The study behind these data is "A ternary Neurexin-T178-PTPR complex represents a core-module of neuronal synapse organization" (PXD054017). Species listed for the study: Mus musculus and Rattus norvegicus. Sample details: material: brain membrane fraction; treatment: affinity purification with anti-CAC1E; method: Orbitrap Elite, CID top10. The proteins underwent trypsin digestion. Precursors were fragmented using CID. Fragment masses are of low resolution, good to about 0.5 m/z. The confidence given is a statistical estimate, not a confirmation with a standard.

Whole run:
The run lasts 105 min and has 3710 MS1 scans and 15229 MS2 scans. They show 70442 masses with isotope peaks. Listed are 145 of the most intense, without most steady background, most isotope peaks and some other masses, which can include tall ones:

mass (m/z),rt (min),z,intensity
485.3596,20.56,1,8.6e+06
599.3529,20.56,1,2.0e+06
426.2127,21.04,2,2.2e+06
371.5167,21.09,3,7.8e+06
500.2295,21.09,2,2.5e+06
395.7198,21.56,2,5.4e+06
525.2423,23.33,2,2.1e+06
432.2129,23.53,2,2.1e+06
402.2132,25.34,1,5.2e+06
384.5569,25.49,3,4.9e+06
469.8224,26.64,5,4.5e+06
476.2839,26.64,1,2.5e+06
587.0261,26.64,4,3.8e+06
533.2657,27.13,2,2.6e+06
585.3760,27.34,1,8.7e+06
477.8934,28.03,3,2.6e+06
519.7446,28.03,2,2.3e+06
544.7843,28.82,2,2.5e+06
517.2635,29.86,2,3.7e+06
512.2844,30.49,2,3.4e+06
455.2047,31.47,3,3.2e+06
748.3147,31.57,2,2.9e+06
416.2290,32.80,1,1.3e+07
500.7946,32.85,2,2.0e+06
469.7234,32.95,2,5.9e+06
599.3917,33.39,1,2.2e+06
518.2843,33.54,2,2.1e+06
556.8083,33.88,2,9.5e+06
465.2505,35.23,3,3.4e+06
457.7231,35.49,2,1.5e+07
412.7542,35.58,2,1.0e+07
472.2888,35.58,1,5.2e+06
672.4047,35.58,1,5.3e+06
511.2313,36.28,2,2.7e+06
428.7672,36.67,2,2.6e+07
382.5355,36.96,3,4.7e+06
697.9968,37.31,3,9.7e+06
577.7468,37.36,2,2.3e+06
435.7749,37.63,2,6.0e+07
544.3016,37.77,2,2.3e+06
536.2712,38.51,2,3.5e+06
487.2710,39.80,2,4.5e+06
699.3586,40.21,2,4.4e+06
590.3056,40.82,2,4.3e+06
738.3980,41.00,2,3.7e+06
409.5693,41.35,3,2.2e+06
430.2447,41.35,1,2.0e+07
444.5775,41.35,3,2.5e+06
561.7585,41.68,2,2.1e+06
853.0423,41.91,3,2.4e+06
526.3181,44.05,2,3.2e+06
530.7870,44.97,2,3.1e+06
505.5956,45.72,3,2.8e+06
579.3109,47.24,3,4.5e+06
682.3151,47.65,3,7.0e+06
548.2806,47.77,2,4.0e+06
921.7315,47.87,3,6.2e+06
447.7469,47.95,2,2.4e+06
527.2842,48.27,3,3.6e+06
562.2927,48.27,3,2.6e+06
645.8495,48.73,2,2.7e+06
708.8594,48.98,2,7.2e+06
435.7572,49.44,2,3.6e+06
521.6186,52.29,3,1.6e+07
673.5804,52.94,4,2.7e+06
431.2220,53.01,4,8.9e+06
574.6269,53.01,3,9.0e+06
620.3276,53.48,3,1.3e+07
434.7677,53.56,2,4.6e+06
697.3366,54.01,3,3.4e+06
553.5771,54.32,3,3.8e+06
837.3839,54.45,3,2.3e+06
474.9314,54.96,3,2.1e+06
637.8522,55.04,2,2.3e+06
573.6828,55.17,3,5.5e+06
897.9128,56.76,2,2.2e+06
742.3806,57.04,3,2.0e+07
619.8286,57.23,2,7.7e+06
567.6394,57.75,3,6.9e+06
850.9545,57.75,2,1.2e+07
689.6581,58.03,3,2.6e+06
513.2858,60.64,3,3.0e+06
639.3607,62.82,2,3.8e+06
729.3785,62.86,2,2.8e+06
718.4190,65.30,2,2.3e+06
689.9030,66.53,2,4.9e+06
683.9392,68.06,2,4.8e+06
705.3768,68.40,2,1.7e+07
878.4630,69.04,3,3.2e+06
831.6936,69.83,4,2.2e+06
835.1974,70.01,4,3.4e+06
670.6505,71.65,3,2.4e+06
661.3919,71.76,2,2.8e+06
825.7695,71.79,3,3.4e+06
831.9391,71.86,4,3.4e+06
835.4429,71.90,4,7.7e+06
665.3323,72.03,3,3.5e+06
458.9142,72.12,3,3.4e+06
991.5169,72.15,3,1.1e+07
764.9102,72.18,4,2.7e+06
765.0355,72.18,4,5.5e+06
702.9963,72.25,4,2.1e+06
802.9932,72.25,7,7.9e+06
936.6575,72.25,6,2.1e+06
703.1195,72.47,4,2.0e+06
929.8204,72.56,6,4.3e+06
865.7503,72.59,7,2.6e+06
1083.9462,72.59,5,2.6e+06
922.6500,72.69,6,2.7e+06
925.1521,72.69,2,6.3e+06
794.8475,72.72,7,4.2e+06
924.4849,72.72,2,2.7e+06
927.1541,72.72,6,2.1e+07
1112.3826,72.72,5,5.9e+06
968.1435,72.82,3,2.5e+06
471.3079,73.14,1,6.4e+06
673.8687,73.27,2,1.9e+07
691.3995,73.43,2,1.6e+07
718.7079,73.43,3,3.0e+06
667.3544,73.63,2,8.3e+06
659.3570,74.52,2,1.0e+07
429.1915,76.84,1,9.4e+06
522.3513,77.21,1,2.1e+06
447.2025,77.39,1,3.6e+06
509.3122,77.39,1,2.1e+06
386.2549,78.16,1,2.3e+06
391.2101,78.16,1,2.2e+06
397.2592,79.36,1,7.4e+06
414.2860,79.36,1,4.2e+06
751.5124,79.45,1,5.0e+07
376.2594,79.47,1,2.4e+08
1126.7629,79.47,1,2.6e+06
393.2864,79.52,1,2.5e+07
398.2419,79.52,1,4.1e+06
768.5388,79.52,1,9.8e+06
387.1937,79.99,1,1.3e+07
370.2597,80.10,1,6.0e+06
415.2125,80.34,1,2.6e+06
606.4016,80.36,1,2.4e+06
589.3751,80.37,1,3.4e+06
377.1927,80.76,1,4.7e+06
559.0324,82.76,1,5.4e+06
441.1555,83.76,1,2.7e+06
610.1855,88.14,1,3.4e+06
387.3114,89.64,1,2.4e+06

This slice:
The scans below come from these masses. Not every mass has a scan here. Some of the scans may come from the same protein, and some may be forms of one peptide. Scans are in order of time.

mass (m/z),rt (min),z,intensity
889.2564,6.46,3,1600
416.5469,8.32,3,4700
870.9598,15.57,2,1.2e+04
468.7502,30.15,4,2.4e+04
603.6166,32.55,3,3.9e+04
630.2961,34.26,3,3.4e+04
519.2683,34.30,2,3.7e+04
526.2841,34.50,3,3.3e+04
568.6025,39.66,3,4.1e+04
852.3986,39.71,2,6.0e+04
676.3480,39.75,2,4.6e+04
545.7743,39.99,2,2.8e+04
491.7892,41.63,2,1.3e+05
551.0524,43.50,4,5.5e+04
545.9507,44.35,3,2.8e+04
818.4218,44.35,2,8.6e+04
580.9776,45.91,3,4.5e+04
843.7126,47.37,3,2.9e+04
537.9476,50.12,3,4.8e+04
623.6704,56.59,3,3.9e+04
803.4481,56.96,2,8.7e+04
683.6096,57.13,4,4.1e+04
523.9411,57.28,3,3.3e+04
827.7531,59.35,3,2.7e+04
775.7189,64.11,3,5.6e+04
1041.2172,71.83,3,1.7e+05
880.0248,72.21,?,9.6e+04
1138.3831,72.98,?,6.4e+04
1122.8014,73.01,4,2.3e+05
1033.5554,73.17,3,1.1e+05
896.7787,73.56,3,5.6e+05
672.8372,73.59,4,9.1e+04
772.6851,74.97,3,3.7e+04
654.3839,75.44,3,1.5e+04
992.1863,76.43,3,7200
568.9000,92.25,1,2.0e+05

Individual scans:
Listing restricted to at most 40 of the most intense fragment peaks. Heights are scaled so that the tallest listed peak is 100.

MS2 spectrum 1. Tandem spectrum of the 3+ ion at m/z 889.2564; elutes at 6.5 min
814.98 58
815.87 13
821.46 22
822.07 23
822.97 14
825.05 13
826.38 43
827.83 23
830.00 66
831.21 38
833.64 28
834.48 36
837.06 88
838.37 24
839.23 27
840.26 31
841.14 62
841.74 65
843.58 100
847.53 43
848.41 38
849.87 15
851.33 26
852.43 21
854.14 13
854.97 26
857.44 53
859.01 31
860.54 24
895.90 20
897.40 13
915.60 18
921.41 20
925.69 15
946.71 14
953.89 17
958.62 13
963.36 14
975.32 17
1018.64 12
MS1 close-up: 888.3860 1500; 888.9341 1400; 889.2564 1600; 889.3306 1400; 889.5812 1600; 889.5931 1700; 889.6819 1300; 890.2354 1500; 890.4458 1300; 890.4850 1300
Plausible peptides: none found

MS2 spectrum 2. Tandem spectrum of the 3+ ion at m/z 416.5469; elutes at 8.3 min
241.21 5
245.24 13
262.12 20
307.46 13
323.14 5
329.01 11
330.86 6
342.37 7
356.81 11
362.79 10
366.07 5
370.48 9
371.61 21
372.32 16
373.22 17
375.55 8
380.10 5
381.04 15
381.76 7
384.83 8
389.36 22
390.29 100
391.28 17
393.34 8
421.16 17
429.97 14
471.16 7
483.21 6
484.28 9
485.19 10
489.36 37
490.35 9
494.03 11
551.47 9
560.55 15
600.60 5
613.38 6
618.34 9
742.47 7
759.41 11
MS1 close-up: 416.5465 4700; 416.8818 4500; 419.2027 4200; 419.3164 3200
Plausible peptides:
#1 KKDEEEVQSR	99%
Assignments:
241.21 5 unknown
245.24 13 y4 2+ or y2-NH3
262.12 20 y2
307.46 13 unknown
323.14 5 unknown
329.01 11 unknown
330.86 6 unknown
342.37 7 unknown
356.81 11 unknown
362.79 10 unknown
366.07 5 unknown
370.48 9 unknown
371.61 21 unknown
372.32 16 b3
373.22 17 y3-NH3
375.55 8 unknown
380.10 5 unknown
381.04 15 unknown
381.76 7 unknown
384.83 8 unknown
389.36 22 unknown
390.29 100 y3
391.28 17 y3 isotope
393.34 8 unknown
421.16 17 unknown
429.97 14 b7 2+ or y7-H2O 2+
471.16 7 unknown
483.21 6 unknown
484.28 9 b4-NH3
485.19 10 unknown
489.36 37 y4
490.35 9 y4 isotope
494.03 11 b8 2+
551.47 9 y9-H2O 2+
560.55 15 y9 2+
600.60 5 unknown
613.38 6 b5-NH3
618.34 9 y5
742.47 7 b6-NH3
759.41 11 b6

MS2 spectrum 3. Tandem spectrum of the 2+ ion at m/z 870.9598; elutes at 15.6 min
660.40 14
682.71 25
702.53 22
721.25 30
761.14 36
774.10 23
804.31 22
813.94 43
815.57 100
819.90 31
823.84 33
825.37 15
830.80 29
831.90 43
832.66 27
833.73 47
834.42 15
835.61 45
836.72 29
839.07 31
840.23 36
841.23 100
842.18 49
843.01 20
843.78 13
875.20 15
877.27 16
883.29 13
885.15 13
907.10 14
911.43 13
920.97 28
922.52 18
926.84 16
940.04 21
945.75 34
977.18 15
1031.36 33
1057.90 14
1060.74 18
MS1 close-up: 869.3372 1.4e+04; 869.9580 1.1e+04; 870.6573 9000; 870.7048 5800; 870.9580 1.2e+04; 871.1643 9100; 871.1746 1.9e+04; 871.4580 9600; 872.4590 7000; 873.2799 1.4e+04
Plausible peptides: unassigned

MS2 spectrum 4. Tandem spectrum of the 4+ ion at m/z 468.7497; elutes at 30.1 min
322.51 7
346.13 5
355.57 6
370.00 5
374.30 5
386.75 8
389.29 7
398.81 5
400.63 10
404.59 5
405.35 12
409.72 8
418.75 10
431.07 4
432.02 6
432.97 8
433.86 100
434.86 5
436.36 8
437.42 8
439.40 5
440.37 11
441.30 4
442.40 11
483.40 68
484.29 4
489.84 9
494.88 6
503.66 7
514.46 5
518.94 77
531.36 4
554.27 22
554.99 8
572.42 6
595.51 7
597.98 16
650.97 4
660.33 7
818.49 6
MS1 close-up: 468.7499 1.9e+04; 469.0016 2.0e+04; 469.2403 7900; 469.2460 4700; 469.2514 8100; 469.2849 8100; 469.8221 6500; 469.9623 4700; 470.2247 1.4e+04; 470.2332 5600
Plausible peptides:
#1 EKEAGYSAAVGVGQRPPR	90%
Assignments:
322.51 7 unknown
346.13 5 unknown
355.57 6 unknown
370.00 5 unknown
374.30 5 unknown
386.75 8 unknown
389.29 7 unknown
398.81 5 unknown
400.63 10 unknown
404.59 5 unknown
405.35 12 y7 2+
409.72 8 unknown
418.75 10 b8 2+
431.07 4 unknown
432.02 6 unknown
432.97 8 unknown
433.86 100 y8 2+
434.86 5 unknown
436.36 8 unknown
437.42 8 unknown
439.40 5 unknown
440.37 11 unknown
441.30 4 unknown
442.40 11 unknown
483.40 68 y9 2+
484.29 4 unknown
489.84 9 unknown
494.88 6 unknown
503.66 7 unknown
514.46 5 unknown
518.94 77 y10 2+
531.36 4 unknown
554.27 22 y11 2+
554.99 8 unknown
572.42 6 unknown
595.51 7 unknown
597.98 16 y12 2+
650.97 4 unknown
660.33 7 b6-H2O
818.49 6 unknown

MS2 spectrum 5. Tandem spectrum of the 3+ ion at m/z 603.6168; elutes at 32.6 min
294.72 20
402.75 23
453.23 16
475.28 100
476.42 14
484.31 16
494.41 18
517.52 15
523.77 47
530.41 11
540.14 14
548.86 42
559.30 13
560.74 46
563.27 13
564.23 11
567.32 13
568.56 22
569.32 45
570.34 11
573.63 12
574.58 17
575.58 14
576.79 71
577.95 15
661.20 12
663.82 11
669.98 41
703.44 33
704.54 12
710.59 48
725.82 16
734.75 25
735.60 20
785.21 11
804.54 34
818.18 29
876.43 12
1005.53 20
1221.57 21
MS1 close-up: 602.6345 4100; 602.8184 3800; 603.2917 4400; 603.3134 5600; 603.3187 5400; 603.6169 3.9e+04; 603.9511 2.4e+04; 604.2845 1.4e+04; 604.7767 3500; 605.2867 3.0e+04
Plausible peptides:
#1 (pyro)-QETENKYETDLGKDR	99%
Assignments:
294.72 20 y5 2+
402.75 23 y7 2+
453.23 16 b4-H2O
475.28 100 y4
476.42 14 y4 isotope
484.31 16 unknown
494.41 18 b8-H2O 2+
517.52 15 unknown
523.77 47 y13 3+
530.41 11 unknown
540.14 14 unknown
548.86 42 y9 2+
559.30 13 unknown
560.74 46 unknown
563.27 13 unknown
564.23 11 unknown
567.32 13 b5-H2O
568.56 22 unknown
569.32 45 unknown
570.34 11 unknown
573.63 12 unknown
574.58 17 unknown
575.58 14 unknown
576.79 71 unknown
577.95 15 unknown
661.20 12 unknown
663.82 11 unknown
669.98 41 y11 2+
703.44 33 y6
704.54 12 y6 isotope
710.59 48 unknown
725.82 16 unknown
734.75 25 y12 2+
735.60 20 unknown
785.21 11 y13 2+
804.54 34 y7
818.18 29 b14 2+
876.43 12 b7
1005.53 20 b8
1221.57 21 b10

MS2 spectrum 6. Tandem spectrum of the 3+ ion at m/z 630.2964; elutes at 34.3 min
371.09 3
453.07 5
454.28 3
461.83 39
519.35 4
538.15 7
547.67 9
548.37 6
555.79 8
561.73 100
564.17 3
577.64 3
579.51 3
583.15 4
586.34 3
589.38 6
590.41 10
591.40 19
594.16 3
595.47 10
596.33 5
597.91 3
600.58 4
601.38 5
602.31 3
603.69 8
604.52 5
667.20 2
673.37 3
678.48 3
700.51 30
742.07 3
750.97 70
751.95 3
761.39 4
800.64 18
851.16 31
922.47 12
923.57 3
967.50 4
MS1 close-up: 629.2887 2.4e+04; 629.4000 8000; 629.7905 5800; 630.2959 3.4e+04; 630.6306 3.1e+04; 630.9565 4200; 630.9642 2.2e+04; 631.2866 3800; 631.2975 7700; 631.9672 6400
Plausible peptides:
#1 TSTVTFASGDPGTEPEHR	99%
Assignments:
371.09 3 unknown
453.07 5 unknown
454.28 3 unknown
461.83 39 y8 2+
519.35 4 y9 2+
538.15 7 y4
547.67 9 y10 2+
548.37 6 unknown
555.79 8 unknown
561.73 100 b12 2+
564.17 3 unknown
577.64 3 unknown
579.51 3 unknown
583.15 4 unknown
586.34 3 unknown
589.38 6 unknown
590.41 10 unknown
591.40 19 y11 2+
594.16 3 unknown
595.47 10 unknown
596.33 5 unknown
597.91 3 unknown
600.58 4 unknown
601.38 5 unknown
602.31 3 unknown
603.69 8 unknown
604.52 5 unknown
667.20 2 unknown
673.37 3 unknown
678.48 3 unknown
700.51 30 y13 2+
742.07 3 unknown
750.97 70 y14 2+
751.95 3 unknown
761.39 4 unknown
800.64 18 y15 2+
851.16 31 y16 2+
922.47 12 y8
923.57 3 y8 isotope
967.50 4 b10

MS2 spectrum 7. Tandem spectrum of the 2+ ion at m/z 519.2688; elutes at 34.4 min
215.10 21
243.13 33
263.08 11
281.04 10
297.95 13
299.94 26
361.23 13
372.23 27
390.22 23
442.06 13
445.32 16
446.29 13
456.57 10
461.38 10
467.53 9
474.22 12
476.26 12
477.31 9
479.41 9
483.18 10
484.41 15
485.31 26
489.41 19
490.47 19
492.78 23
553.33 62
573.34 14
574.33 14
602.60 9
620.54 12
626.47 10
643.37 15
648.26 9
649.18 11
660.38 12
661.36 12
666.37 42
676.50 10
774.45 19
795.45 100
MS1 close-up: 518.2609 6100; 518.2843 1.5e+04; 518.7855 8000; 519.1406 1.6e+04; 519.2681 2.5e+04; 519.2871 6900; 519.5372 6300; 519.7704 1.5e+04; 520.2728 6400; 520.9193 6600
Plausible peptides:
#1 LEELYNTR	98%
Assignments:
215.10 21 a2
243.13 33 b2
263.08 11 unknown
281.04 10 unknown
297.95 13 unknown
299.94 26 unknown
361.23 13 unknown
372.23 27 b3
390.22 23 y3
442.06 13 unknown
445.32 16 unknown
446.29 13 unknown
456.57 10 unknown
461.38 10 unknown
467.53 9 unknown
474.22 12 unknown
476.26 12 unknown
477.31 9 unknown
479.41 9 unknown
483.18 10 unknown
484.41 15 unknown
485.31 26 b4
489.41 19 unknown
490.47 19 unknown
492.78 23 unknown
553.33 62 y4
573.34 14 unknown
574.33 14 unknown
602.60 9 unknown
620.54 12 unknown
626.47 10 unknown
643.37 15 unknown
648.26 9 unknown
649.18 11 unknown
660.38 12 unknown
661.36 12 unknown
666.37 42 y5
676.50 10 unknown
774.45 19 unknown
795.45 100 y6

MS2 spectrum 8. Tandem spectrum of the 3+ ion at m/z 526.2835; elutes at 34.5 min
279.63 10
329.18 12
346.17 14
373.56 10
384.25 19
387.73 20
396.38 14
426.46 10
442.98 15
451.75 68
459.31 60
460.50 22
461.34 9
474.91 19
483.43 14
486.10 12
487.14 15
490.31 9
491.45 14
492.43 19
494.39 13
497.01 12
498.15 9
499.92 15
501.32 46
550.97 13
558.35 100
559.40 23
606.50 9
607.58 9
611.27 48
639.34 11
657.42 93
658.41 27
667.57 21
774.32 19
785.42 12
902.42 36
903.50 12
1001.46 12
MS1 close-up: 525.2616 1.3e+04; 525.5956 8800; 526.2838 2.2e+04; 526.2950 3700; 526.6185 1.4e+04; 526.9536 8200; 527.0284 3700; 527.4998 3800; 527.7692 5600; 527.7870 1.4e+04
Plausible peptides:
#1 ENKEQYQVVIQAK	99%
Assignments:
279.63 10 y5 2+
329.18 12 y6 2+ or y3-NH3
346.17 14 y3
373.56 10 unknown
384.25 19 unknown
387.73 20 b6-H2O 2+
396.38 14 unknown
426.46 10 unknown
442.98 15 unknown
451.75 68 b7-H2O 2+
459.31 60 y4
460.50 22 y4 isotope
461.34 9 unknown
474.91 19 y8 2+
483.43 14 unknown
486.10 12 unknown
487.14 15 unknown
490.31 9 unknown
491.45 14 unknown
492.43 19 unknown
494.39 13 unknown
497.01 12 unknown
498.15 9 unknown
499.92 15 unknown
501.32 46 b4
550.97 13 b9-H2O 2+
558.35 100 y5
559.40 23 y5 isotope
606.50 9 unknown
607.58 9 unknown
611.27 48 b5-H2O
639.34 11 unknown
657.42 93 y6
658.41 27 y6 isotope
667.57 21 y11 2+
774.32 19 b6-H2O
785.42 12 y7
902.42 36 b7-H2O
903.50 12 b7-H2O isotope
1001.46 12 b8-H2O

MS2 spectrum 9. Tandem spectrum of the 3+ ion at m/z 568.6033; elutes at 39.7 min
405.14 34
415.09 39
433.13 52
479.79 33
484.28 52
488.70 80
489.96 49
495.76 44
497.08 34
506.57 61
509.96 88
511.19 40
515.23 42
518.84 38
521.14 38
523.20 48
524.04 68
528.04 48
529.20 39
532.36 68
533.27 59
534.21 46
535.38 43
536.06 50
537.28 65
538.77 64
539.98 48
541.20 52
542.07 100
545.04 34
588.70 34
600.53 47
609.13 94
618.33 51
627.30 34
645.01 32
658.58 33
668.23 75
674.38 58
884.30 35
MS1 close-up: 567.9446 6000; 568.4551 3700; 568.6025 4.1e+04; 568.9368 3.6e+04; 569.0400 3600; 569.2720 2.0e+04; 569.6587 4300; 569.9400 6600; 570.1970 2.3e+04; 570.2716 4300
Plausible peptides:
#1 EASYQLQDTTGYTAR	90%
Assignments:
405.14 34 unknown
415.09 39 unknown
433.13 52 unknown
479.79 33 unknown
484.28 52 unknown
488.70 80 unknown
489.96 49 unknown
495.76 44 unknown
497.08 34 unknown
506.57 61 unknown
509.96 88 unknown
511.19 40 unknown
515.23 42 unknown
518.84 38 b9 2+
521.14 38 unknown
523.20 48 unknown
524.04 68 unknown
528.04 48 unknown
529.20 39 unknown
532.36 68 unknown
533.27 59 unknown
534.21 46 unknown
535.38 43 unknown
536.06 50 unknown
537.28 65 unknown
538.77 64 unknown
539.98 48 unknown
541.20 52 unknown
542.07 100 unknown
545.04 34 unknown
588.70 34 unknown
600.53 47 unknown
609.13 94 unknown
618.33 51 unknown
627.30 34 y11 2+
645.01 32 unknown
658.58 33 unknown
668.23 75 y6
674.38 58 unknown
884.30 35 y8

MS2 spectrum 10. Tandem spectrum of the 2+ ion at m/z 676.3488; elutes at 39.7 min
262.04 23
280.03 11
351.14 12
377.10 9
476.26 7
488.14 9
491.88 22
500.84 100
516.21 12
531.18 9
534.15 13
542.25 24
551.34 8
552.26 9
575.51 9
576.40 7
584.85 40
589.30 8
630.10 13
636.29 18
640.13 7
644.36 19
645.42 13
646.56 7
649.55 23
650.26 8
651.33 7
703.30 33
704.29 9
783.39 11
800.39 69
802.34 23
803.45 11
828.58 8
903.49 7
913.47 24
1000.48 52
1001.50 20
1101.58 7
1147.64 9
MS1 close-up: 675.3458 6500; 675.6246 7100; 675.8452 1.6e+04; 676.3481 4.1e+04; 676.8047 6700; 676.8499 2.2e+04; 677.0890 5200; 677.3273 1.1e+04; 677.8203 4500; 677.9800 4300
Plausible peptides:
#1 YSTSLQPVVDSR	95%
Assignments:
262.04 23 y2
280.03 11 unknown
351.14 12 unknown
377.10 9 y3
476.26 7 y4
488.14 9 unknown
491.88 22 y9-H2O 2+
500.84 100 y9 2+
516.21 12 unknown
531.18 9 unknown
534.15 13 b5-H2O
542.25 24 unknown
551.34 8 y10 2+
552.26 9 b5
575.51 9 y5
576.40 7 unknown
584.85 40 unknown
589.30 8 unknown
630.10 13 unknown
636.29 18 unknown
640.13 7 unknown
644.36 19 unknown
645.42 13 unknown
646.56 7 unknown
649.55 23 unknown
650.26 8 unknown
651.33 7 unknown
703.30 33 unknown
704.29 9 unknown
783.39 11 y7-NH3
800.39 69 y7
802.34 23 unknown
803.45 11 unknown
828.58 8 unknown
903.49 7 unknown
913.47 24 y8
1000.48 52 y9
1001.50 20 y9 isotope
1101.58 7 y10
1147.64 9 unknown

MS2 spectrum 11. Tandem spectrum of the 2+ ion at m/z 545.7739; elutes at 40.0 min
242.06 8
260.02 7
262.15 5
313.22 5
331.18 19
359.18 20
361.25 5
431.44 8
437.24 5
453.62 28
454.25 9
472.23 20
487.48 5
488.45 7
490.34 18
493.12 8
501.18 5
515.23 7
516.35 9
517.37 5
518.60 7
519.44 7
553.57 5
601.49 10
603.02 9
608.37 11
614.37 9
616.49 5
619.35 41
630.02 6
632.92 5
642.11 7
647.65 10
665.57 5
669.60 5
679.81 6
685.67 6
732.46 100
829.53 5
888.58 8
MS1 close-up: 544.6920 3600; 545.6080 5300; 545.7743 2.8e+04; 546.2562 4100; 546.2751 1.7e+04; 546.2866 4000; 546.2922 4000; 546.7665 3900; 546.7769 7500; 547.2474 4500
Plausible peptides:
#1 DSGVLEEVSR	99%
Assignments:
242.06 8 b3-H2O
260.02 7 b3
262.15 5 y2
313.22 5 unknown
331.18 19 a4
359.18 20 b4
361.25 5 y3
431.44 8 unknown
437.24 5 unknown
453.62 28 unknown
454.25 9 b5-H2O
472.23 20 b5
487.48 5 unknown
488.45 7 y9 2+
490.34 18 y4
493.12 8 unknown
501.18 5 unknown
515.23 7 unknown
516.35 9 unknown
517.37 5 unknown
518.60 7 unknown
519.44 7 unknown
553.57 5 unknown
601.49 10 unknown
603.02 9 unknown
608.37 11 unknown
614.37 9 unknown
616.49 5 unknown
619.35 41 y5
630.02 6 unknown
632.92 5 unknown
642.11 7 unknown
647.65 10 unknown
665.57 5 unknown
669.60 5 unknown
679.81 6 unknown
685.67 6 unknown
732.46 100 y6
829.53 5 b8
888.58 8 y8

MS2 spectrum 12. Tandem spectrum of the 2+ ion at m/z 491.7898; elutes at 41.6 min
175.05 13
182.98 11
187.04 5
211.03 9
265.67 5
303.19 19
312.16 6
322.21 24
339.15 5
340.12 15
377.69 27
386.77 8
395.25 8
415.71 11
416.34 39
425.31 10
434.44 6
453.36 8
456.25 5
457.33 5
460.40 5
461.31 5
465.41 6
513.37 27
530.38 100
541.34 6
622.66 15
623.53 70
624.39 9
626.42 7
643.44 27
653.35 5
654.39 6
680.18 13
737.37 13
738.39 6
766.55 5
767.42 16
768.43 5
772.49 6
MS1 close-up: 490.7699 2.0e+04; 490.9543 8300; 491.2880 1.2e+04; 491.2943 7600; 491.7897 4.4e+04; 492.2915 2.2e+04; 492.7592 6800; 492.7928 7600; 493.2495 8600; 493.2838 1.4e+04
Plausible peptides:
#1 (pyro)-QVEINLKR	99%
Assignments:
175.05 13 y1
182.98 11 a2
187.04 5 unknown
211.03 9 b2
265.67 5 y4 2+
303.19 19 y2
312.16 6 a3
322.21 24 b3-H2O or y5 2+
339.15 5 unknown
340.12 15 b3
377.69 27 y6-H2O 2+
386.77 8 y6 2+
395.25 8 unknown
415.71 11 unknown
416.34 39 y3
425.31 10 unknown
434.44 6 unknown
453.36 8 b4
456.25 5 unknown
457.33 5 unknown
460.40 5 unknown
461.31 5 unknown
465.41 6 unknown
513.37 27 y4-NH3
530.38 100 y4
541.34 6 unknown
622.66 15 unknown
623.53 70 unknown
624.39 9 unknown
626.42 7 y5-NH3
643.44 27 y5
653.35 5 unknown
654.39 6 unknown
680.18 13 unknown
737.37 13 unknown
738.39 6 unknown
766.55 5 unknown
767.42 16 unknown
768.43 5 unknown
772.49 6 y6

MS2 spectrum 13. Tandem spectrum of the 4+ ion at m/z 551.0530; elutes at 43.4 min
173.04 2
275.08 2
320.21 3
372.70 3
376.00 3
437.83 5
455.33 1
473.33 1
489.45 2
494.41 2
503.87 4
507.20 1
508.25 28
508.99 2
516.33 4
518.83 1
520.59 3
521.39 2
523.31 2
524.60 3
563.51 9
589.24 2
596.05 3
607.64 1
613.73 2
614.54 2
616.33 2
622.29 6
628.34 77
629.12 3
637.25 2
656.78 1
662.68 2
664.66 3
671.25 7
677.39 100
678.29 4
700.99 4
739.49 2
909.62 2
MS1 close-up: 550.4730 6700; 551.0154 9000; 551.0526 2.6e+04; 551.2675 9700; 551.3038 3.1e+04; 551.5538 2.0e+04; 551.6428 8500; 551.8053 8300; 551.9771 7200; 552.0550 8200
Plausible peptides:
#1 TAFPSKLETTPTTSPLPERK	90%
Assignments:
173.04 2 unknown
275.08 2 unknown
320.21 3 b3
372.70 3 unknown
376.00 3 y10 3+
437.83 5 unknown
455.33 1 unknown
473.33 1 unknown
489.45 2 unknown
494.41 2 unknown
503.87 4 unknown
507.20 1 unknown
508.25 28 unknown
508.99 2 unknown
516.33 4 unknown
518.83 1 unknown
520.59 3 unknown
521.39 2 unknown
523.31 2 unknown
524.60 3 unknown
563.51 9 y10 2+
589.24 2 unknown
596.05 3 unknown
607.64 1 unknown
613.73 2 y11 2+
614.54 2 unknown
616.33 2 unknown
622.29 6 unknown
628.34 77 y17 3+
629.12 3 unknown
637.25 2 unknown
656.78 1 unknown
662.68 2 unknown
664.66 3 y12 2+
671.25 7 unknown
677.39 100 y18 3+
678.29 4 unknown
700.99 4 y19 3+
739.49 2 unknown
909.62 2 unknown

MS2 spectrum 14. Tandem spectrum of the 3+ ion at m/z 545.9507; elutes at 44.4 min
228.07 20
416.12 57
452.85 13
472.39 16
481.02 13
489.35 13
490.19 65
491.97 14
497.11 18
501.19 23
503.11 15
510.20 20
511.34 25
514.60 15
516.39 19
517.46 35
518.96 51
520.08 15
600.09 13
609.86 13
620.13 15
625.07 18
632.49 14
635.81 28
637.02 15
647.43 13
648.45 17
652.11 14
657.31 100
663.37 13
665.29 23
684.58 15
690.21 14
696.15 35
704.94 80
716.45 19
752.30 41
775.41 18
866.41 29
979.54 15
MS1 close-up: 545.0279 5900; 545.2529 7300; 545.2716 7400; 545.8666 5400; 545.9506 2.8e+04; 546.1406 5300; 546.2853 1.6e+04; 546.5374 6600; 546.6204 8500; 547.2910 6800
Plausible peptides:
#1 VQPDGPASNLLQPGDK	90%
Assignments:
228.07 20 b2
416.12 57 y4
452.85 13 unknown
472.39 16 unknown
481.02 13 unknown
489.35 13 unknown
490.19 65 b10 2+
491.97 14 unknown
497.11 18 b5
501.19 23 unknown
503.11 15 unknown
510.20 20 unknown
511.34 25 unknown
514.60 15 unknown
516.39 19 unknown
517.46 35 unknown
518.96 51 unknown
520.08 15 unknown
600.09 13 unknown
609.86 13 unknown
620.13 15 unknown
625.07 18 unknown
632.49 14 unknown
635.81 28 unknown
637.02 15 unknown
647.43 13 unknown
648.45 17 unknown
652.11 14 unknown
657.31 100 y6
663.37 13 unknown
665.29 23 b7
684.58 15 unknown
690.21 14 unknown
696.15 35 unknown
704.94 80 y14 2+
716.45 19 unknown
752.30 41 b8
775.41 18 unknown
866.41 29 b9 or y8-H2O
979.54 15 b10

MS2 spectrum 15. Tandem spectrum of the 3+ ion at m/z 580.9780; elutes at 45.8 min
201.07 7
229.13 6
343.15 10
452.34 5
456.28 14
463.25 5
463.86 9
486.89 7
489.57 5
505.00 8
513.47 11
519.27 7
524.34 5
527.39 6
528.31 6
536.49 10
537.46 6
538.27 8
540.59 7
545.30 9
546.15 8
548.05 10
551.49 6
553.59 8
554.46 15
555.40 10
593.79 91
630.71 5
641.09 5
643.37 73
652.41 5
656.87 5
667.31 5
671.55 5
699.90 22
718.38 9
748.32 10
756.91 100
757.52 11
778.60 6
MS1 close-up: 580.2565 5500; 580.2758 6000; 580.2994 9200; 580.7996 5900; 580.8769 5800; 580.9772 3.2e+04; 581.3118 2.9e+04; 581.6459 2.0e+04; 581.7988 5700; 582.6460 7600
Plausible peptides:
#1 DINLVPTRQEVEAEK	90%
Assignments:
201.07 7 a2
229.13 6 b2
343.15 10 b3
452.34 5 unknown
456.28 14 b4
463.25 5 unknown
463.86 9 unknown
486.89 7 unknown
489.57 5 unknown
505.00 8 y13 3+
513.47 11 unknown
519.27 7 b9 2+
524.34 5 unknown
527.39 6 a5
528.31 6 unknown
536.49 10 y9-H2O 2+
537.46 6 unknown
538.27 8 b5-NH3
540.59 7 unknown
545.30 9 y9 2+
546.15 8 unknown
548.05 10 unknown
551.49 6 unknown
553.59 8 unknown
554.46 15 unknown
555.40 10 unknown
593.79 91 y10 2+
630.71 5 unknown
641.09 5 unknown
643.37 73 y11 2+
652.41 5 b6
656.87 5 unknown
667.31 5 unknown
671.55 5 unknown
699.90 22 y12 2+
718.38 9 unknown
748.32 10 unknown
756.91 100 y13 2+
757.52 11 unknown
778.60 6 unknown

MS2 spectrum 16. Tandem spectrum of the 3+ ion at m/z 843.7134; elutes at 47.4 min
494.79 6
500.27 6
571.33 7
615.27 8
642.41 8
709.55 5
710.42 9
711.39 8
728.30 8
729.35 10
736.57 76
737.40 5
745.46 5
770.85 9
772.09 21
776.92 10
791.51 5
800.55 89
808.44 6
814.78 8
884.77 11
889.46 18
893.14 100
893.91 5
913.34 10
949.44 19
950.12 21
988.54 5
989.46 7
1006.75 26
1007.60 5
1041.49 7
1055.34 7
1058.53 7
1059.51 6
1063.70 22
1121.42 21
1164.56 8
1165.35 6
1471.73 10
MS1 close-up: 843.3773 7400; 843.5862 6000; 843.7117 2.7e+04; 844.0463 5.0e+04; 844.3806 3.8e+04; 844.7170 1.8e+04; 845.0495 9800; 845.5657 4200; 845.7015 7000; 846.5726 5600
Plausible peptides:
#1 SNSDNNLNAGAPEWAVC(cam)SAATSHR	99%
Assignments:
494.79 6 y9 2+
500.27 6 y4
571.33 7 y5
615.27 8 b6-NH3
642.41 8 y6
709.55 5 y20 3+
710.42 9 unknown
711.39 8 unknown
728.30 8 b7-NH3
729.35 10 y7
736.57 76 y13 2+
737.40 5 unknown
745.46 5 b7
770.85 9 unknown
772.09 21 y14 2+
776.92 10 y22 3+
791.51 5 y15-H2O 2+
800.55 89 y15 2+
808.44 6 unknown
814.78 8 y23 3+
884.77 11 unknown
889.46 18 y8
893.14 100 y17 2+
893.91 5 unknown
913.34 10 b9-NH3
949.44 19 y18 2+
950.12 21 unknown
988.54 5 y9
989.46 7 unknown
1006.75 26 y19 2+ or b20-H2O 2+
1007.60 5 unknown
1041.49 7 unknown
1055.34 7 unknown
1058.53 7 b11
1059.51 6 unknown
1063.70 22 y20 2+
1121.42 21 y21 2+
1164.56 8 y22 2+
1165.35 6 unknown
1471.73 10 y13

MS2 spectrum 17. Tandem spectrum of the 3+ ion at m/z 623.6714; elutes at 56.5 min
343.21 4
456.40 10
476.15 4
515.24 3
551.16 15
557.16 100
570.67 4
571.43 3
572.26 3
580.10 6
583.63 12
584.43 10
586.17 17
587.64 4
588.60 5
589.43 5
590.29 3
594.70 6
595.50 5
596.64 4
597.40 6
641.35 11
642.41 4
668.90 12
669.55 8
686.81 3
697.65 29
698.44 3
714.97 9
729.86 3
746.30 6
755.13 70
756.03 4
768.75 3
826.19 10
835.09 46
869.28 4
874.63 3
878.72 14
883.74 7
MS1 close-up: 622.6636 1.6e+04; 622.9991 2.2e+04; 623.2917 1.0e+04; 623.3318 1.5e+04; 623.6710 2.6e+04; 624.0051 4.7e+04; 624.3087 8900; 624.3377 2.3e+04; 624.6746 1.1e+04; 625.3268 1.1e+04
Plausible peptides:
#1 LSC(cam)DGLGPSDLLGKPLAR	99%
Assignments:
343.21 4 b3-H2O
456.40 10 y4
476.15 4 b4
515.24 3 b5-H2O
551.16 15 unknown
557.16 100 y16 3+
570.67 4 unknown
571.43 3 unknown
572.26 3 unknown
580.10 6 unknown
583.63 12 y11 2+
584.43 10 unknown
586.17 17 y17 3+
587.64 4 unknown
588.60 5 unknown
589.43 5 unknown
590.29 3 unknown
594.70 6 unknown
595.50 5 unknown
596.64 4 unknown
597.40 6 unknown
641.35 11 y6
642.41 4 y6 isotope
668.90 12 y13 2+
669.55 8 unknown
686.81 3 unknown
697.65 29 y14 2+
698.44 3 unknown
714.97 9 unknown
729.86 3 unknown
746.30 6 unknown
755.13 70 y15 2+
756.03 4 unknown
768.75 3 unknown
826.19 10 y16-H2O 2+
835.09 46 y16 2+
869.28 4 unknown
874.63 3 unknown
878.72 14 y17 2+
883.74 7 unknown

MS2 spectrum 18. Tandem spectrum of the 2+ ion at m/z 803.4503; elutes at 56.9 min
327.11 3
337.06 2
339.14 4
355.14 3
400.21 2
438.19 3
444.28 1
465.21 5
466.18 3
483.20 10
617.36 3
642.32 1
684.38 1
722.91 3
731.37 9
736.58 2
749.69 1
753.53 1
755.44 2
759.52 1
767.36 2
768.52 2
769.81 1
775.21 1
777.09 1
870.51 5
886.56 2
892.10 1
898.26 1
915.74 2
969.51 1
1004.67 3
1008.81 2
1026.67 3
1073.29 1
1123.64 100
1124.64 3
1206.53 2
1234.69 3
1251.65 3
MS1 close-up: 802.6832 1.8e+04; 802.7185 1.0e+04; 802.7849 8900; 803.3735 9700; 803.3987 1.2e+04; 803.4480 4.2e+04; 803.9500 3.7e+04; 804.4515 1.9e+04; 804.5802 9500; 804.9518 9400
Plausible peptides: no confident match

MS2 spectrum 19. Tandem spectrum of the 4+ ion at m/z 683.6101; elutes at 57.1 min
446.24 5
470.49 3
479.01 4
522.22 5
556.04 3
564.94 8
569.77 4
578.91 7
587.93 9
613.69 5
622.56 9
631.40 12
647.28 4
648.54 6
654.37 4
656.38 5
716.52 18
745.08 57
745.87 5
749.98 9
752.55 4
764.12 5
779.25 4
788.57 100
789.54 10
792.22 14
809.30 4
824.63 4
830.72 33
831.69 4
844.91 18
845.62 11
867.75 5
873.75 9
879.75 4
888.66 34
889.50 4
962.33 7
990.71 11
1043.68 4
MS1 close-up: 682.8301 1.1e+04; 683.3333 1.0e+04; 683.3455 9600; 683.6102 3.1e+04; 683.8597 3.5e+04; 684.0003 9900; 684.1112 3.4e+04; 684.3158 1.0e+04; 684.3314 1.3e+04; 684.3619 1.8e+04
Plausible peptides:
#1 IEKNPGLGFSISGGISGQGNPFKPSDK	99%
Assignments:
446.24 5 y4
470.49 3 unknown
479.01 4 unknown
522.22 5 unknown
556.04 3 unknown
564.94 8 unknown
569.77 4 unknown
578.91 7 unknown
587.93 9 y11 2+
613.69 5 unknown
622.56 9 b12 2+
631.40 12 y12 2+
647.28 4 unknown
648.54 6 unknown
654.37 4 unknown
656.38 5 unknown
716.52 18 y14 2+
745.08 57 y15 2+
745.87 5 unknown
749.98 9 y23 3+
752.55 4 b7
764.12 5 unknown
779.25 4 unknown
788.57 100 y16 2+
789.54 10 unknown
792.22 14 unknown
809.30 4 unknown
824.63 4 unknown
830.72 33 y25 3+
831.69 4 unknown
844.91 18 y17 2+
845.62 11 unknown
867.75 5 unknown
873.75 9 y26 3+
879.75 4 unknown
888.66 34 y18 2+
889.50 4 unknown
962.33 7 unknown
990.71 11 y20 2+
1043.68 4 b10

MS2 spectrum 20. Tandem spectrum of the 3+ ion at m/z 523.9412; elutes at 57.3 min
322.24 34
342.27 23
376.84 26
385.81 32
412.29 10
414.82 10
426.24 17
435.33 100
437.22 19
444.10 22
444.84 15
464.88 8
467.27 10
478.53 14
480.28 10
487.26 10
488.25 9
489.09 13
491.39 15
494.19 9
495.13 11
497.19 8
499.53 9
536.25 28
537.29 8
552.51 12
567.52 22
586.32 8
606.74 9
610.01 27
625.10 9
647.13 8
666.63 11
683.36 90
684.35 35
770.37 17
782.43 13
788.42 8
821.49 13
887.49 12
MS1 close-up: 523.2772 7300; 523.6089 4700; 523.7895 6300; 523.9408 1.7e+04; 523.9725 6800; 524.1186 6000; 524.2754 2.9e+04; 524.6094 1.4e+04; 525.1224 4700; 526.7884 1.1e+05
Plausible peptides:
#1 RGGDLSTTVFVDFR	99%
Assignments:
322.24 34 y2
342.27 23 y5 2+
376.84 26 unknown
385.81 32 b8-H2O 2+
412.29 10 unknown
414.82 10 unknown
426.24 17 unknown
435.33 100 b9-H2O 2+
437.22 19 y3
444.10 22 unknown
444.84 15 unknown
464.88 8 unknown
467.27 10 unknown
478.53 14 unknown
480.28 10 unknown
487.26 10 unknown
488.25 9 unknown
489.09 13 unknown
491.39 15 unknown
494.19 9 unknown
495.13 11 unknown
497.19 8 unknown
499.53 9 unknown
536.25 28 y4
537.29 8 y4 isotope
552.51 12 unknown
567.52 22 b11 2+
586.32 8 b6
606.74 9 unknown
610.01 27 unknown
625.10 9 b12 2+
647.13 8 unknown
666.63 11 unknown
683.36 90 y5
684.35 35 y5 isotope
770.37 17 b8-H2O
782.43 13 y6
788.42 8 b8
821.49 13 unknown
887.49 12 b9

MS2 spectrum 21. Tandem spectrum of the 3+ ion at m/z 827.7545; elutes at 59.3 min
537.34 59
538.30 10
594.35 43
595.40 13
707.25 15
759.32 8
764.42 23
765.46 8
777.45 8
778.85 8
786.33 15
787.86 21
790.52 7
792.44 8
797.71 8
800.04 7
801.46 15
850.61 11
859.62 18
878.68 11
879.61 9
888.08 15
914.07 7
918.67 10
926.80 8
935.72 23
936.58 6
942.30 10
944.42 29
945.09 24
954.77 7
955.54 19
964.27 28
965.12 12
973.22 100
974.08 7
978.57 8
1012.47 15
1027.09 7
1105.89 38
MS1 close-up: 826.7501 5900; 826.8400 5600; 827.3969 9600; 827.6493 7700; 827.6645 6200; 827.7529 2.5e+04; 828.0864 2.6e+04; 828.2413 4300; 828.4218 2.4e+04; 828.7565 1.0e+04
Plausible peptides:
#1 RNSPAFLSTDLGDEDVGLGPPAPR	90%
Assignments:
537.34 59 y5
538.30 10 y5 isotope
594.35 43 y6
595.40 13 y6 isotope
707.25 15 unknown
759.32 8 unknown
764.42 23 y8
765.46 8 y8 isotope
777.45 8 unknown
778.85 8 unknown
786.33 15 b7
787.86 21 unknown
790.52 7 unknown
792.44 8 unknown
797.71 8 unknown
800.04 7 unknown
801.46 15 unknown
850.61 11 b16-H2O 2+
859.62 18 b16 2+
878.68 11 unknown
879.61 9 unknown
888.08 15 b17 2+
914.07 7 unknown
918.67 10 unknown
926.80 8 unknown
935.72 23 unknown
936.58 6 unknown
942.30 10 unknown
944.42 29 b18 2+
945.09 24 unknown
954.77 7 unknown
955.54 19 unknown
964.27 28 unknown
965.12 12 unknown
973.22 100 b19 2+
974.08 7 unknown
978.57 8 unknown
1012.47 15 b20-H2O 2+
1027.09 7 unknown
1105.89 38 y22 2+ or b22 2+

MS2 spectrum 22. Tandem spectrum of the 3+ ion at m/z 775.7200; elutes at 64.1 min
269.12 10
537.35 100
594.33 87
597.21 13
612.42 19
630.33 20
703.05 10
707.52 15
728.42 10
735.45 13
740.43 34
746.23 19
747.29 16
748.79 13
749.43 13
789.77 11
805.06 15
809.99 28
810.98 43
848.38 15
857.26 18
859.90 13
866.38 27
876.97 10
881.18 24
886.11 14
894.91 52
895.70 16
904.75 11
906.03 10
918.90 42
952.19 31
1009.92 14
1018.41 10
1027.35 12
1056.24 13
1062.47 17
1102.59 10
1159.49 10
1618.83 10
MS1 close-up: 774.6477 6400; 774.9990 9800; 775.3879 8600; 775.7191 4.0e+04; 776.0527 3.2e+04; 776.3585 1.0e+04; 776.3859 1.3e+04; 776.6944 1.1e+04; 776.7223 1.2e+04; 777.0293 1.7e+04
Compared with scan 21, this peptide measures about 156.10 Da lighter. Shared peaks include scan 21's y5 and y6. Shifted by that mass, divided by the ion's charge: scan 21's b7 to 630.33 (b6 here), b17 2+ to 809.99 (b16 2+ here), b18 2+ to 866.38 (b17 2+ here), b19 2+ to 894.91 (b18 2+ here).
Plausible peptides:
#1 NSPAFLSTDLGDEDVGLGPPAPR	90%
Assignments:
269.12 10 y5 2+
537.35 100 y5
594.33 87 y6
597.21 13 unknown
612.42 19 unknown
630.33 20 b6
703.05 10 unknown
707.52 15 y7
728.42 10 unknown
735.45 13 unknown
740.43 34 unknown
746.23 19 unknown
747.29 16 unknown
748.79 13 unknown
749.43 13 unknown
789.77 11 unknown
805.06 15 y16 2+
809.99 28 b16 2+
810.98 43 unknown
848.38 15 y17 2+
857.26 18 unknown
859.90 13 unknown
866.38 27 b17 2+
876.97 10 unknown
881.18 24 unknown
886.11 14 b18-H2O 2+
894.91 52 b18 2+
895.70 16 unknown
904.75 11 y18 2+
906.03 10 unknown
918.90 42 unknown
952.19 31 unknown
1009.92 14 unknown
1018.41 10 b21-H2O 2+ or a10
1027.35 12 b21 2+
1056.24 13 unknown
1062.47 17 y21 2+
1102.59 10 unknown
1159.49 10 unknown
1618.83 10 b16

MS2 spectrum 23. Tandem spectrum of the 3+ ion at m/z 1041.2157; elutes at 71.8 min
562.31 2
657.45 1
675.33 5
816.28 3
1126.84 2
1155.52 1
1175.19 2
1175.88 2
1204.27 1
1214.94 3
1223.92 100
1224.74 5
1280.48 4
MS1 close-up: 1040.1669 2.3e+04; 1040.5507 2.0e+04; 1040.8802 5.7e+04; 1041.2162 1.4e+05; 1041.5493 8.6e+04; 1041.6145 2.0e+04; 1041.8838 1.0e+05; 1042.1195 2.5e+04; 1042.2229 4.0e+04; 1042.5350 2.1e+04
Plausible peptides: unidentified

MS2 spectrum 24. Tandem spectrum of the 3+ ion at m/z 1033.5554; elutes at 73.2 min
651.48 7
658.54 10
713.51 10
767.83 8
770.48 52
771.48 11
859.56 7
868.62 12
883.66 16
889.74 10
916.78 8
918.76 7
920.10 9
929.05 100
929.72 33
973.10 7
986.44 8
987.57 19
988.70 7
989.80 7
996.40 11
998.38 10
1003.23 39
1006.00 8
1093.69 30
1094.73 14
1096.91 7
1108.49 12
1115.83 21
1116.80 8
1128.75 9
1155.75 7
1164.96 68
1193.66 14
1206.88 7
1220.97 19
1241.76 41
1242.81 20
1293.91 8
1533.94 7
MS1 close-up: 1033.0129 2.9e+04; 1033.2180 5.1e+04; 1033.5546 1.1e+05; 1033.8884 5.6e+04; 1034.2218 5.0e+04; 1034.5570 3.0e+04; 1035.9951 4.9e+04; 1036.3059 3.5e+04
Plausible peptides:
#1 SGRPFLPLFPEPPEPDDLPLLGPEQLAR selected as M+1	90%
Assignments:
651.48 7 unknown
658.54 10 b6
713.51 10 y6
767.83 8 y14 2+
770.48 52 y7
771.48 11 y7 isotope
859.56 7 unknown
868.62 12 b8
883.66 16 y8
889.74 10 unknown
916.78 8 unknown
918.76 7 unknown
920.10 9 y17-H2O 2+
929.05 100 y17 2+
929.72 33 unknown
973.10 7 unknown
986.44 8 unknown
987.57 19 a9
988.70 7 unknown
989.80 7 unknown
996.40 11 unknown
998.38 10 unknown
1003.23 39 b18 2+
1006.00 8 unknown
1093.69 30 y10
1094.73 14 unknown
1096.91 7 unknown
1108.49 12 b20 2+
1115.83 21 y20 2+
1116.80 8 unknown
1128.75 9 unknown
1155.75 7 b21-H2O 2+
1164.96 68 b21 2+
1193.66 14 unknown
1206.88 7 y11
1220.97 19 y22 2+
1241.76 41 b11 or b23 2+
1242.81 20 unknown
1293.91 8 unknown
1533.94 7 y14

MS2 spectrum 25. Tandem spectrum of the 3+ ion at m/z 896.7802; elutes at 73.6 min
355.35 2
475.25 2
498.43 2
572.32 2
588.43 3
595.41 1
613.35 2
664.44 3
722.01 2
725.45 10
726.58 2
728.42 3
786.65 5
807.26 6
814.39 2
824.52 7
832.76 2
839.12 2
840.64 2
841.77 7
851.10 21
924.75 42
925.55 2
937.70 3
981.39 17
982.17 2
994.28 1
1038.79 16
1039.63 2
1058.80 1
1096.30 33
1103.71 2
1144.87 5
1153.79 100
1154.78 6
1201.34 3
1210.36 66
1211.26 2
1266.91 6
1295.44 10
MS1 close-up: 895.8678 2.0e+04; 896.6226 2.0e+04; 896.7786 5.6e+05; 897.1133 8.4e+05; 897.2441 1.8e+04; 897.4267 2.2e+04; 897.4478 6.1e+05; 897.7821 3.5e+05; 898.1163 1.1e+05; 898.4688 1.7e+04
Plausible peptides:
#1 VGIIDDDIFEEDENFLVHLSNVR	99%
Assignments:
355.35 2 unknown
475.25 2 y4
498.43 2 unknown
572.32 2 unknown
588.43 3 y5
595.41 1 unknown
613.35 2 b6
664.44 3 y11 2+
722.01 2 y12 2+
725.45 10 y6
726.58 2 y6 isotope
728.42 3 b7
786.65 5 y13 2+
807.26 6 y20 3+
814.39 2 unknown
824.52 7 y7
832.76 2 unknown
839.12 2 unknown
840.64 2 unknown
841.77 7 unknown
851.10 21 y14 2+
924.75 42 y15 2+
925.55 2 unknown
937.70 3 y8
981.39 17 y16 2+
982.17 2 unknown
994.28 1 unknown
1038.79 16 y17 2+
1039.63 2 unknown
1058.80 1 unknown
1096.30 33 y18 2+
1103.71 2 unknown
1144.87 5 unknown
1153.79 100 y19 2+
1154.78 6 unknown
1201.34 3 y20-H2O 2+
1210.36 66 y20 2+
1211.26 2 unknown
1266.91 6 y21 2+
1295.44 10 y22 2+

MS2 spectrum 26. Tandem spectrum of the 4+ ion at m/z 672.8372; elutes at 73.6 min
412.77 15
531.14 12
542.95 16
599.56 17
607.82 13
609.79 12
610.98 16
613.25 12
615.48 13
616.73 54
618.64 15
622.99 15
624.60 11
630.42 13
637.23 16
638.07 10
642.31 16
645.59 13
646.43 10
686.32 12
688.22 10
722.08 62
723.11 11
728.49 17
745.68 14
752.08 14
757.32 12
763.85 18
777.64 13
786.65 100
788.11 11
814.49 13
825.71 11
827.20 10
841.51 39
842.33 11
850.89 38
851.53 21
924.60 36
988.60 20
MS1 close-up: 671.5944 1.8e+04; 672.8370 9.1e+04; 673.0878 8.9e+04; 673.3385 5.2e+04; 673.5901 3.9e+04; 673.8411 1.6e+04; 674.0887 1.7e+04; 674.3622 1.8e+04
Same neutral mass as scan 25, in a different charge state and at about the same time. Recurring here: that scan's b6, b7, y12 2+, y13 2+, y14 2+ and y15 2+.
Plausible peptides:
#1 VGIIDDDIFEEDENFLVHLSNVR	90%
Assignments:
412.77 15 unknown
531.14 12 unknown
542.95 16 y9 2+
599.56 17 unknown
607.82 13 unknown
609.79 12 unknown
610.98 16 unknown
613.25 12 b6
615.48 13 unknown
616.73 54 y15 3+
618.64 15 unknown
622.99 15 unknown
624.60 11 unknown
630.42 13 unknown
637.23 16 unknown
638.07 10 unknown
642.31 16 unknown
645.59 13 unknown
646.43 10 unknown
686.32 12 unknown
688.22 10 unknown
722.08 62 y12 2+
723.11 11 unknown
728.49 17 b7
745.68 14 unknown
752.08 14 unknown
757.32 12 unknown
763.85 18 unknown
777.64 13 unknown
786.65 100 y13 2+
788.11 11 unknown
814.49 13 unknown
825.71 11 unknown
827.20 10 unknown
841.51 39 b8
842.33 11 b8 isotope
850.89 38 y14 2+
851.53 21 unknown
924.60 36 y15 2+
988.60 20 b9

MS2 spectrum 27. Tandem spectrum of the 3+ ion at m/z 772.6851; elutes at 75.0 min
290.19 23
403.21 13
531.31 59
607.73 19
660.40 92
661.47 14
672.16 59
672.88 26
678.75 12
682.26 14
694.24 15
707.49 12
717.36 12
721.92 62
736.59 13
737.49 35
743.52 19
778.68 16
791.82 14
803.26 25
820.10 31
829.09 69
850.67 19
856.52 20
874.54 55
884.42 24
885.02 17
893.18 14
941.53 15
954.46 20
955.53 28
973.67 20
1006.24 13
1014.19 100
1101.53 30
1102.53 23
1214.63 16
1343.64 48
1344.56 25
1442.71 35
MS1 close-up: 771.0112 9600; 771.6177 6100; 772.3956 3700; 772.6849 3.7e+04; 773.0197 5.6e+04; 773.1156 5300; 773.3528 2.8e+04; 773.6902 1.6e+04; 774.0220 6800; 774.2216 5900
Plausible peptides:
#1 N(deam)GDENYMEFLEVLTEQLDR	90%
#2 NGDEN(deam)YMEFLEVLTEQLDR	5%
Assignments for the first candidate:
290.19 23 y2
403.21 13 y3
531.31 59 b5 or y4
607.73 19 b10 2+
660.40 92 y5
661.47 14 y5 isotope
672.16 59 b11 2+
672.88 26 unknown
678.75 12 unknown
682.26 14 y11 2+
694.24 15 b6
707.49 12 unknown
717.36 12 unknown
721.92 62 b12 2+
736.59 13 unknown
737.49 35 y12-H2O 2+
743.52 19 y6-H2O
778.68 16 b13 2+
791.82 14 unknown
803.26 25 y13-H2O 2+
820.10 31 b14-H2O 2+
829.09 69 b14 2+
850.67 19 unknown
856.52 20 y7-H2O
874.54 55 y7
884.42 24 b15-H2O 2+ or y14-H2O 2+
885.02 17 unknown
893.18 14 unknown
941.53 15 y15-H2O 2+
954.46 20 b8
955.53 28 unknown
973.67 20 y8
1006.24 13 y16-H2O 2+
1014.19 100 b17 2+
1101.53 30 b9
1102.53 23 b9 isotope
1214.63 16 b10
1343.64 48 b11
1344.56 25 b11 isotope
1442.71 35 b12

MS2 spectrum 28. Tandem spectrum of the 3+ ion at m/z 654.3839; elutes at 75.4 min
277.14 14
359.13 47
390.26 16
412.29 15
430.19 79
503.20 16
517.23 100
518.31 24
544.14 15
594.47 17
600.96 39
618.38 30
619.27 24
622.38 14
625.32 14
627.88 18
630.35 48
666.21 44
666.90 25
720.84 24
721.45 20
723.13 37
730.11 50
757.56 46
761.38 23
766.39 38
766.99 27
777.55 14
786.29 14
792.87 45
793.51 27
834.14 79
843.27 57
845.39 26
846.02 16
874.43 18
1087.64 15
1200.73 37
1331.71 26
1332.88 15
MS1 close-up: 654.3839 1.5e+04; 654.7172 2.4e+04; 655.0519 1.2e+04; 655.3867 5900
Plausible peptides:
#1 YLLLFPNLLLMLSASPR	99%
Assignments:
277.14 14 b2
359.13 47 y3
390.26 16 b3
412.29 15 y4-H2O
430.19 79 y4
503.20 16 b4
517.23 100 y5
518.31 24 y5 isotope
544.14 15 b9 2+
594.47 17 unknown
600.96 39 b10 2+
618.38 30 unknown
619.27 24 unknown
622.38 14 a5
625.32 14 unknown
627.88 18 unknown
630.35 48 y6
666.21 44 b11 2+
666.90 25 unknown
720.84 24 y13-H2O 2+
721.45 20 unknown
723.13 37 b12 2+
730.11 50 y13 2+
757.56 46 b13-H2O 2+
761.38 23 y7
766.39 38 b13 2+
766.99 27 unknown
777.55 14 y14-H2O 2+
786.29 14 y14 2+
792.87 45 b14-H2O 2+
793.51 27 unknown
834.14 79 y15-H2O 2+
843.27 57 y15 2+
845.39 26 b15 2+
846.02 16 unknown
874.43 18 y8
1087.64 15 b9
1200.73 37 b10
1331.71 26 b11
1332.88 15 b11 isotope

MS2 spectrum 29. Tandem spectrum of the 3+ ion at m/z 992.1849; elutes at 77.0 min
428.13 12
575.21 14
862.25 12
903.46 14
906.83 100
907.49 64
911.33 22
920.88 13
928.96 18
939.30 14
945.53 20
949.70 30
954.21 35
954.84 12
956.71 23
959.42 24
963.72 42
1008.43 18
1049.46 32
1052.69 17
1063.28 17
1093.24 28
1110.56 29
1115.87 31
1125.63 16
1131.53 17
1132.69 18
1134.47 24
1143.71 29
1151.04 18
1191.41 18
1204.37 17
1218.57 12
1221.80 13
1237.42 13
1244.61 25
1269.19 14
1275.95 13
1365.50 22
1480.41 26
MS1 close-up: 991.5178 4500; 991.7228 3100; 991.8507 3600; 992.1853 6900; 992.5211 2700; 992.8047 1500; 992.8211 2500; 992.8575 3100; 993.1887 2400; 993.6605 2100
Plausible peptides: unidentified

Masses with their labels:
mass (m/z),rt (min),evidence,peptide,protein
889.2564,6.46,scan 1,unknown,-
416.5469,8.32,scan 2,KKDEEEVQSR,Trpm3
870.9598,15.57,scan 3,unknown,-
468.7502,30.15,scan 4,EKEAGYSAAVGVGQRPPR,Iqsec2
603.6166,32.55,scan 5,(pyro)-QETENKYETDLGKDR,Shank2
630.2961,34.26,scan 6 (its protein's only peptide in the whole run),TSTVTFASGDPGTEPEHR,Slc9a3 (rests on one peptide)
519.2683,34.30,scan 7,LEELYNTR,Trpm3 (or a close relative)
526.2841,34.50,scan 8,ENKEQYQVVIQAK,Cdh10 (or a close relative)
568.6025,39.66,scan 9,EASYQLQDTTGYTAR,Iqsec2
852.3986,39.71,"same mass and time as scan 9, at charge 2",EASYQLQDTTGYTAR,Iqsec2
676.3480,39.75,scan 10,YSTSLQPVVDSR,Grin2c
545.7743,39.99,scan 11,DSGVLEEVSR,Grin2c
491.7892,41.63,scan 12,(pyro)-QVEINLKR,Lrrc7
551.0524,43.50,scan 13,TAFPSKLETTPTTSPLPERK,Lrrc7
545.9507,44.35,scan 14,VQPDGPASNLLQPGDK,Lrrc7
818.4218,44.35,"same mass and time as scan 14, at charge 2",VQPDGPASNLLQPGDK,Lrrc7
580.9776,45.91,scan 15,DINLVPTRQEVEAEK,Plekha6
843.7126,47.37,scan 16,SNSDNNLNAGAPEWAVC(cam)SAATSHR,Shank2
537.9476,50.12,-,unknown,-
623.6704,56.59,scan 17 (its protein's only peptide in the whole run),LSC(cam)DGLGPSDLLGKPLAR,Pde2a (rests on one peptide)
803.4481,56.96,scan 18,unknown,-
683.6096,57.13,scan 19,IEKNPGLGFSISGGISGQGNPFKPSDK,Lrrc7
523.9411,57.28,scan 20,RGGDLSTTVFVDFR,Slc8a1
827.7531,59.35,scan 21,RNSPAFLSTDLGDEDVGLGPPAPR,Shank2
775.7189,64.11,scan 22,NSPAFLSTDLGDEDVGLGPPAPR,Shank2
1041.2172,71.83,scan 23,unknown,-
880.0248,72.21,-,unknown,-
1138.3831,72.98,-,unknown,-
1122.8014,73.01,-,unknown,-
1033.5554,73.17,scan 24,SGRPFLPLFPEPPEPDDLPLLGPEQLAR selected as M+1,Grin2c
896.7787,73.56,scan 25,VGIIDDDIFEEDENFLVHLSNVR,Slc8a1
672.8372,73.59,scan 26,VGIIDDDIFEEDENFLVHLSNVR,Slc8a1
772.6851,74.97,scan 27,N(deam)GDENYMEFLEVLTEQLDR (site uncertain),Slc12a5
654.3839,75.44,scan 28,YLLLFPNLLLMLSASPR,Arhgef7
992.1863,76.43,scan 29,unknown,-
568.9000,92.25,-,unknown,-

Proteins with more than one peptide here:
- Scans 2 and 7: 2 peptides of Transient receptor potential cation channel subfamily M member 3 (Trpm3, J9SQF3, Mus musculus). These scans cover residues 546-553 and 868-877 of its 1732 residues. 1 of the peptides could also come from a close relative.
- Scans 4 and 9: 2 peptides of IQ motif and SEC7 domain-containing protein 2 (Iqsec2, Q5DU25, Mus musculus). These scans cover residues 136-150 and 183-200 of its 1478 residues.
- Scans 5, 16, 21 and 22: 4 peptides of SH3 and multiple ankyrin repeat domains protein 2 (Shank2, Q80Z38, Mus musculus). These scans cover residues 41-64, 722-745 and 901-915 of its 1476 residues.
- Scans 10, 11 and 24: 3 peptides of Glutamate receptor ionotropic, NMDA 2C (Grin2c, Q01098, Mus musculus). These scans cover residues 390-401, 1038-1065 and 1206-1215 of its 1239 residues.
- Scans 12, 13, 14 and 19: 4 peptides of Leucine-rich repeat-containing protein 7 (Lrrc7, Q80TE7, Mus musculus). These scans cover residues 560-567, 856-875, 1404-1430 and 1437-1452 of its 1490 residues.
- Scans 20, 25 and 26: 2 peptides of Sodium/calcium exchanger 1 (Slc8a1, P70414, Mus musculus). These scans cover residues 429-442 and 474-496 of its 970 residues.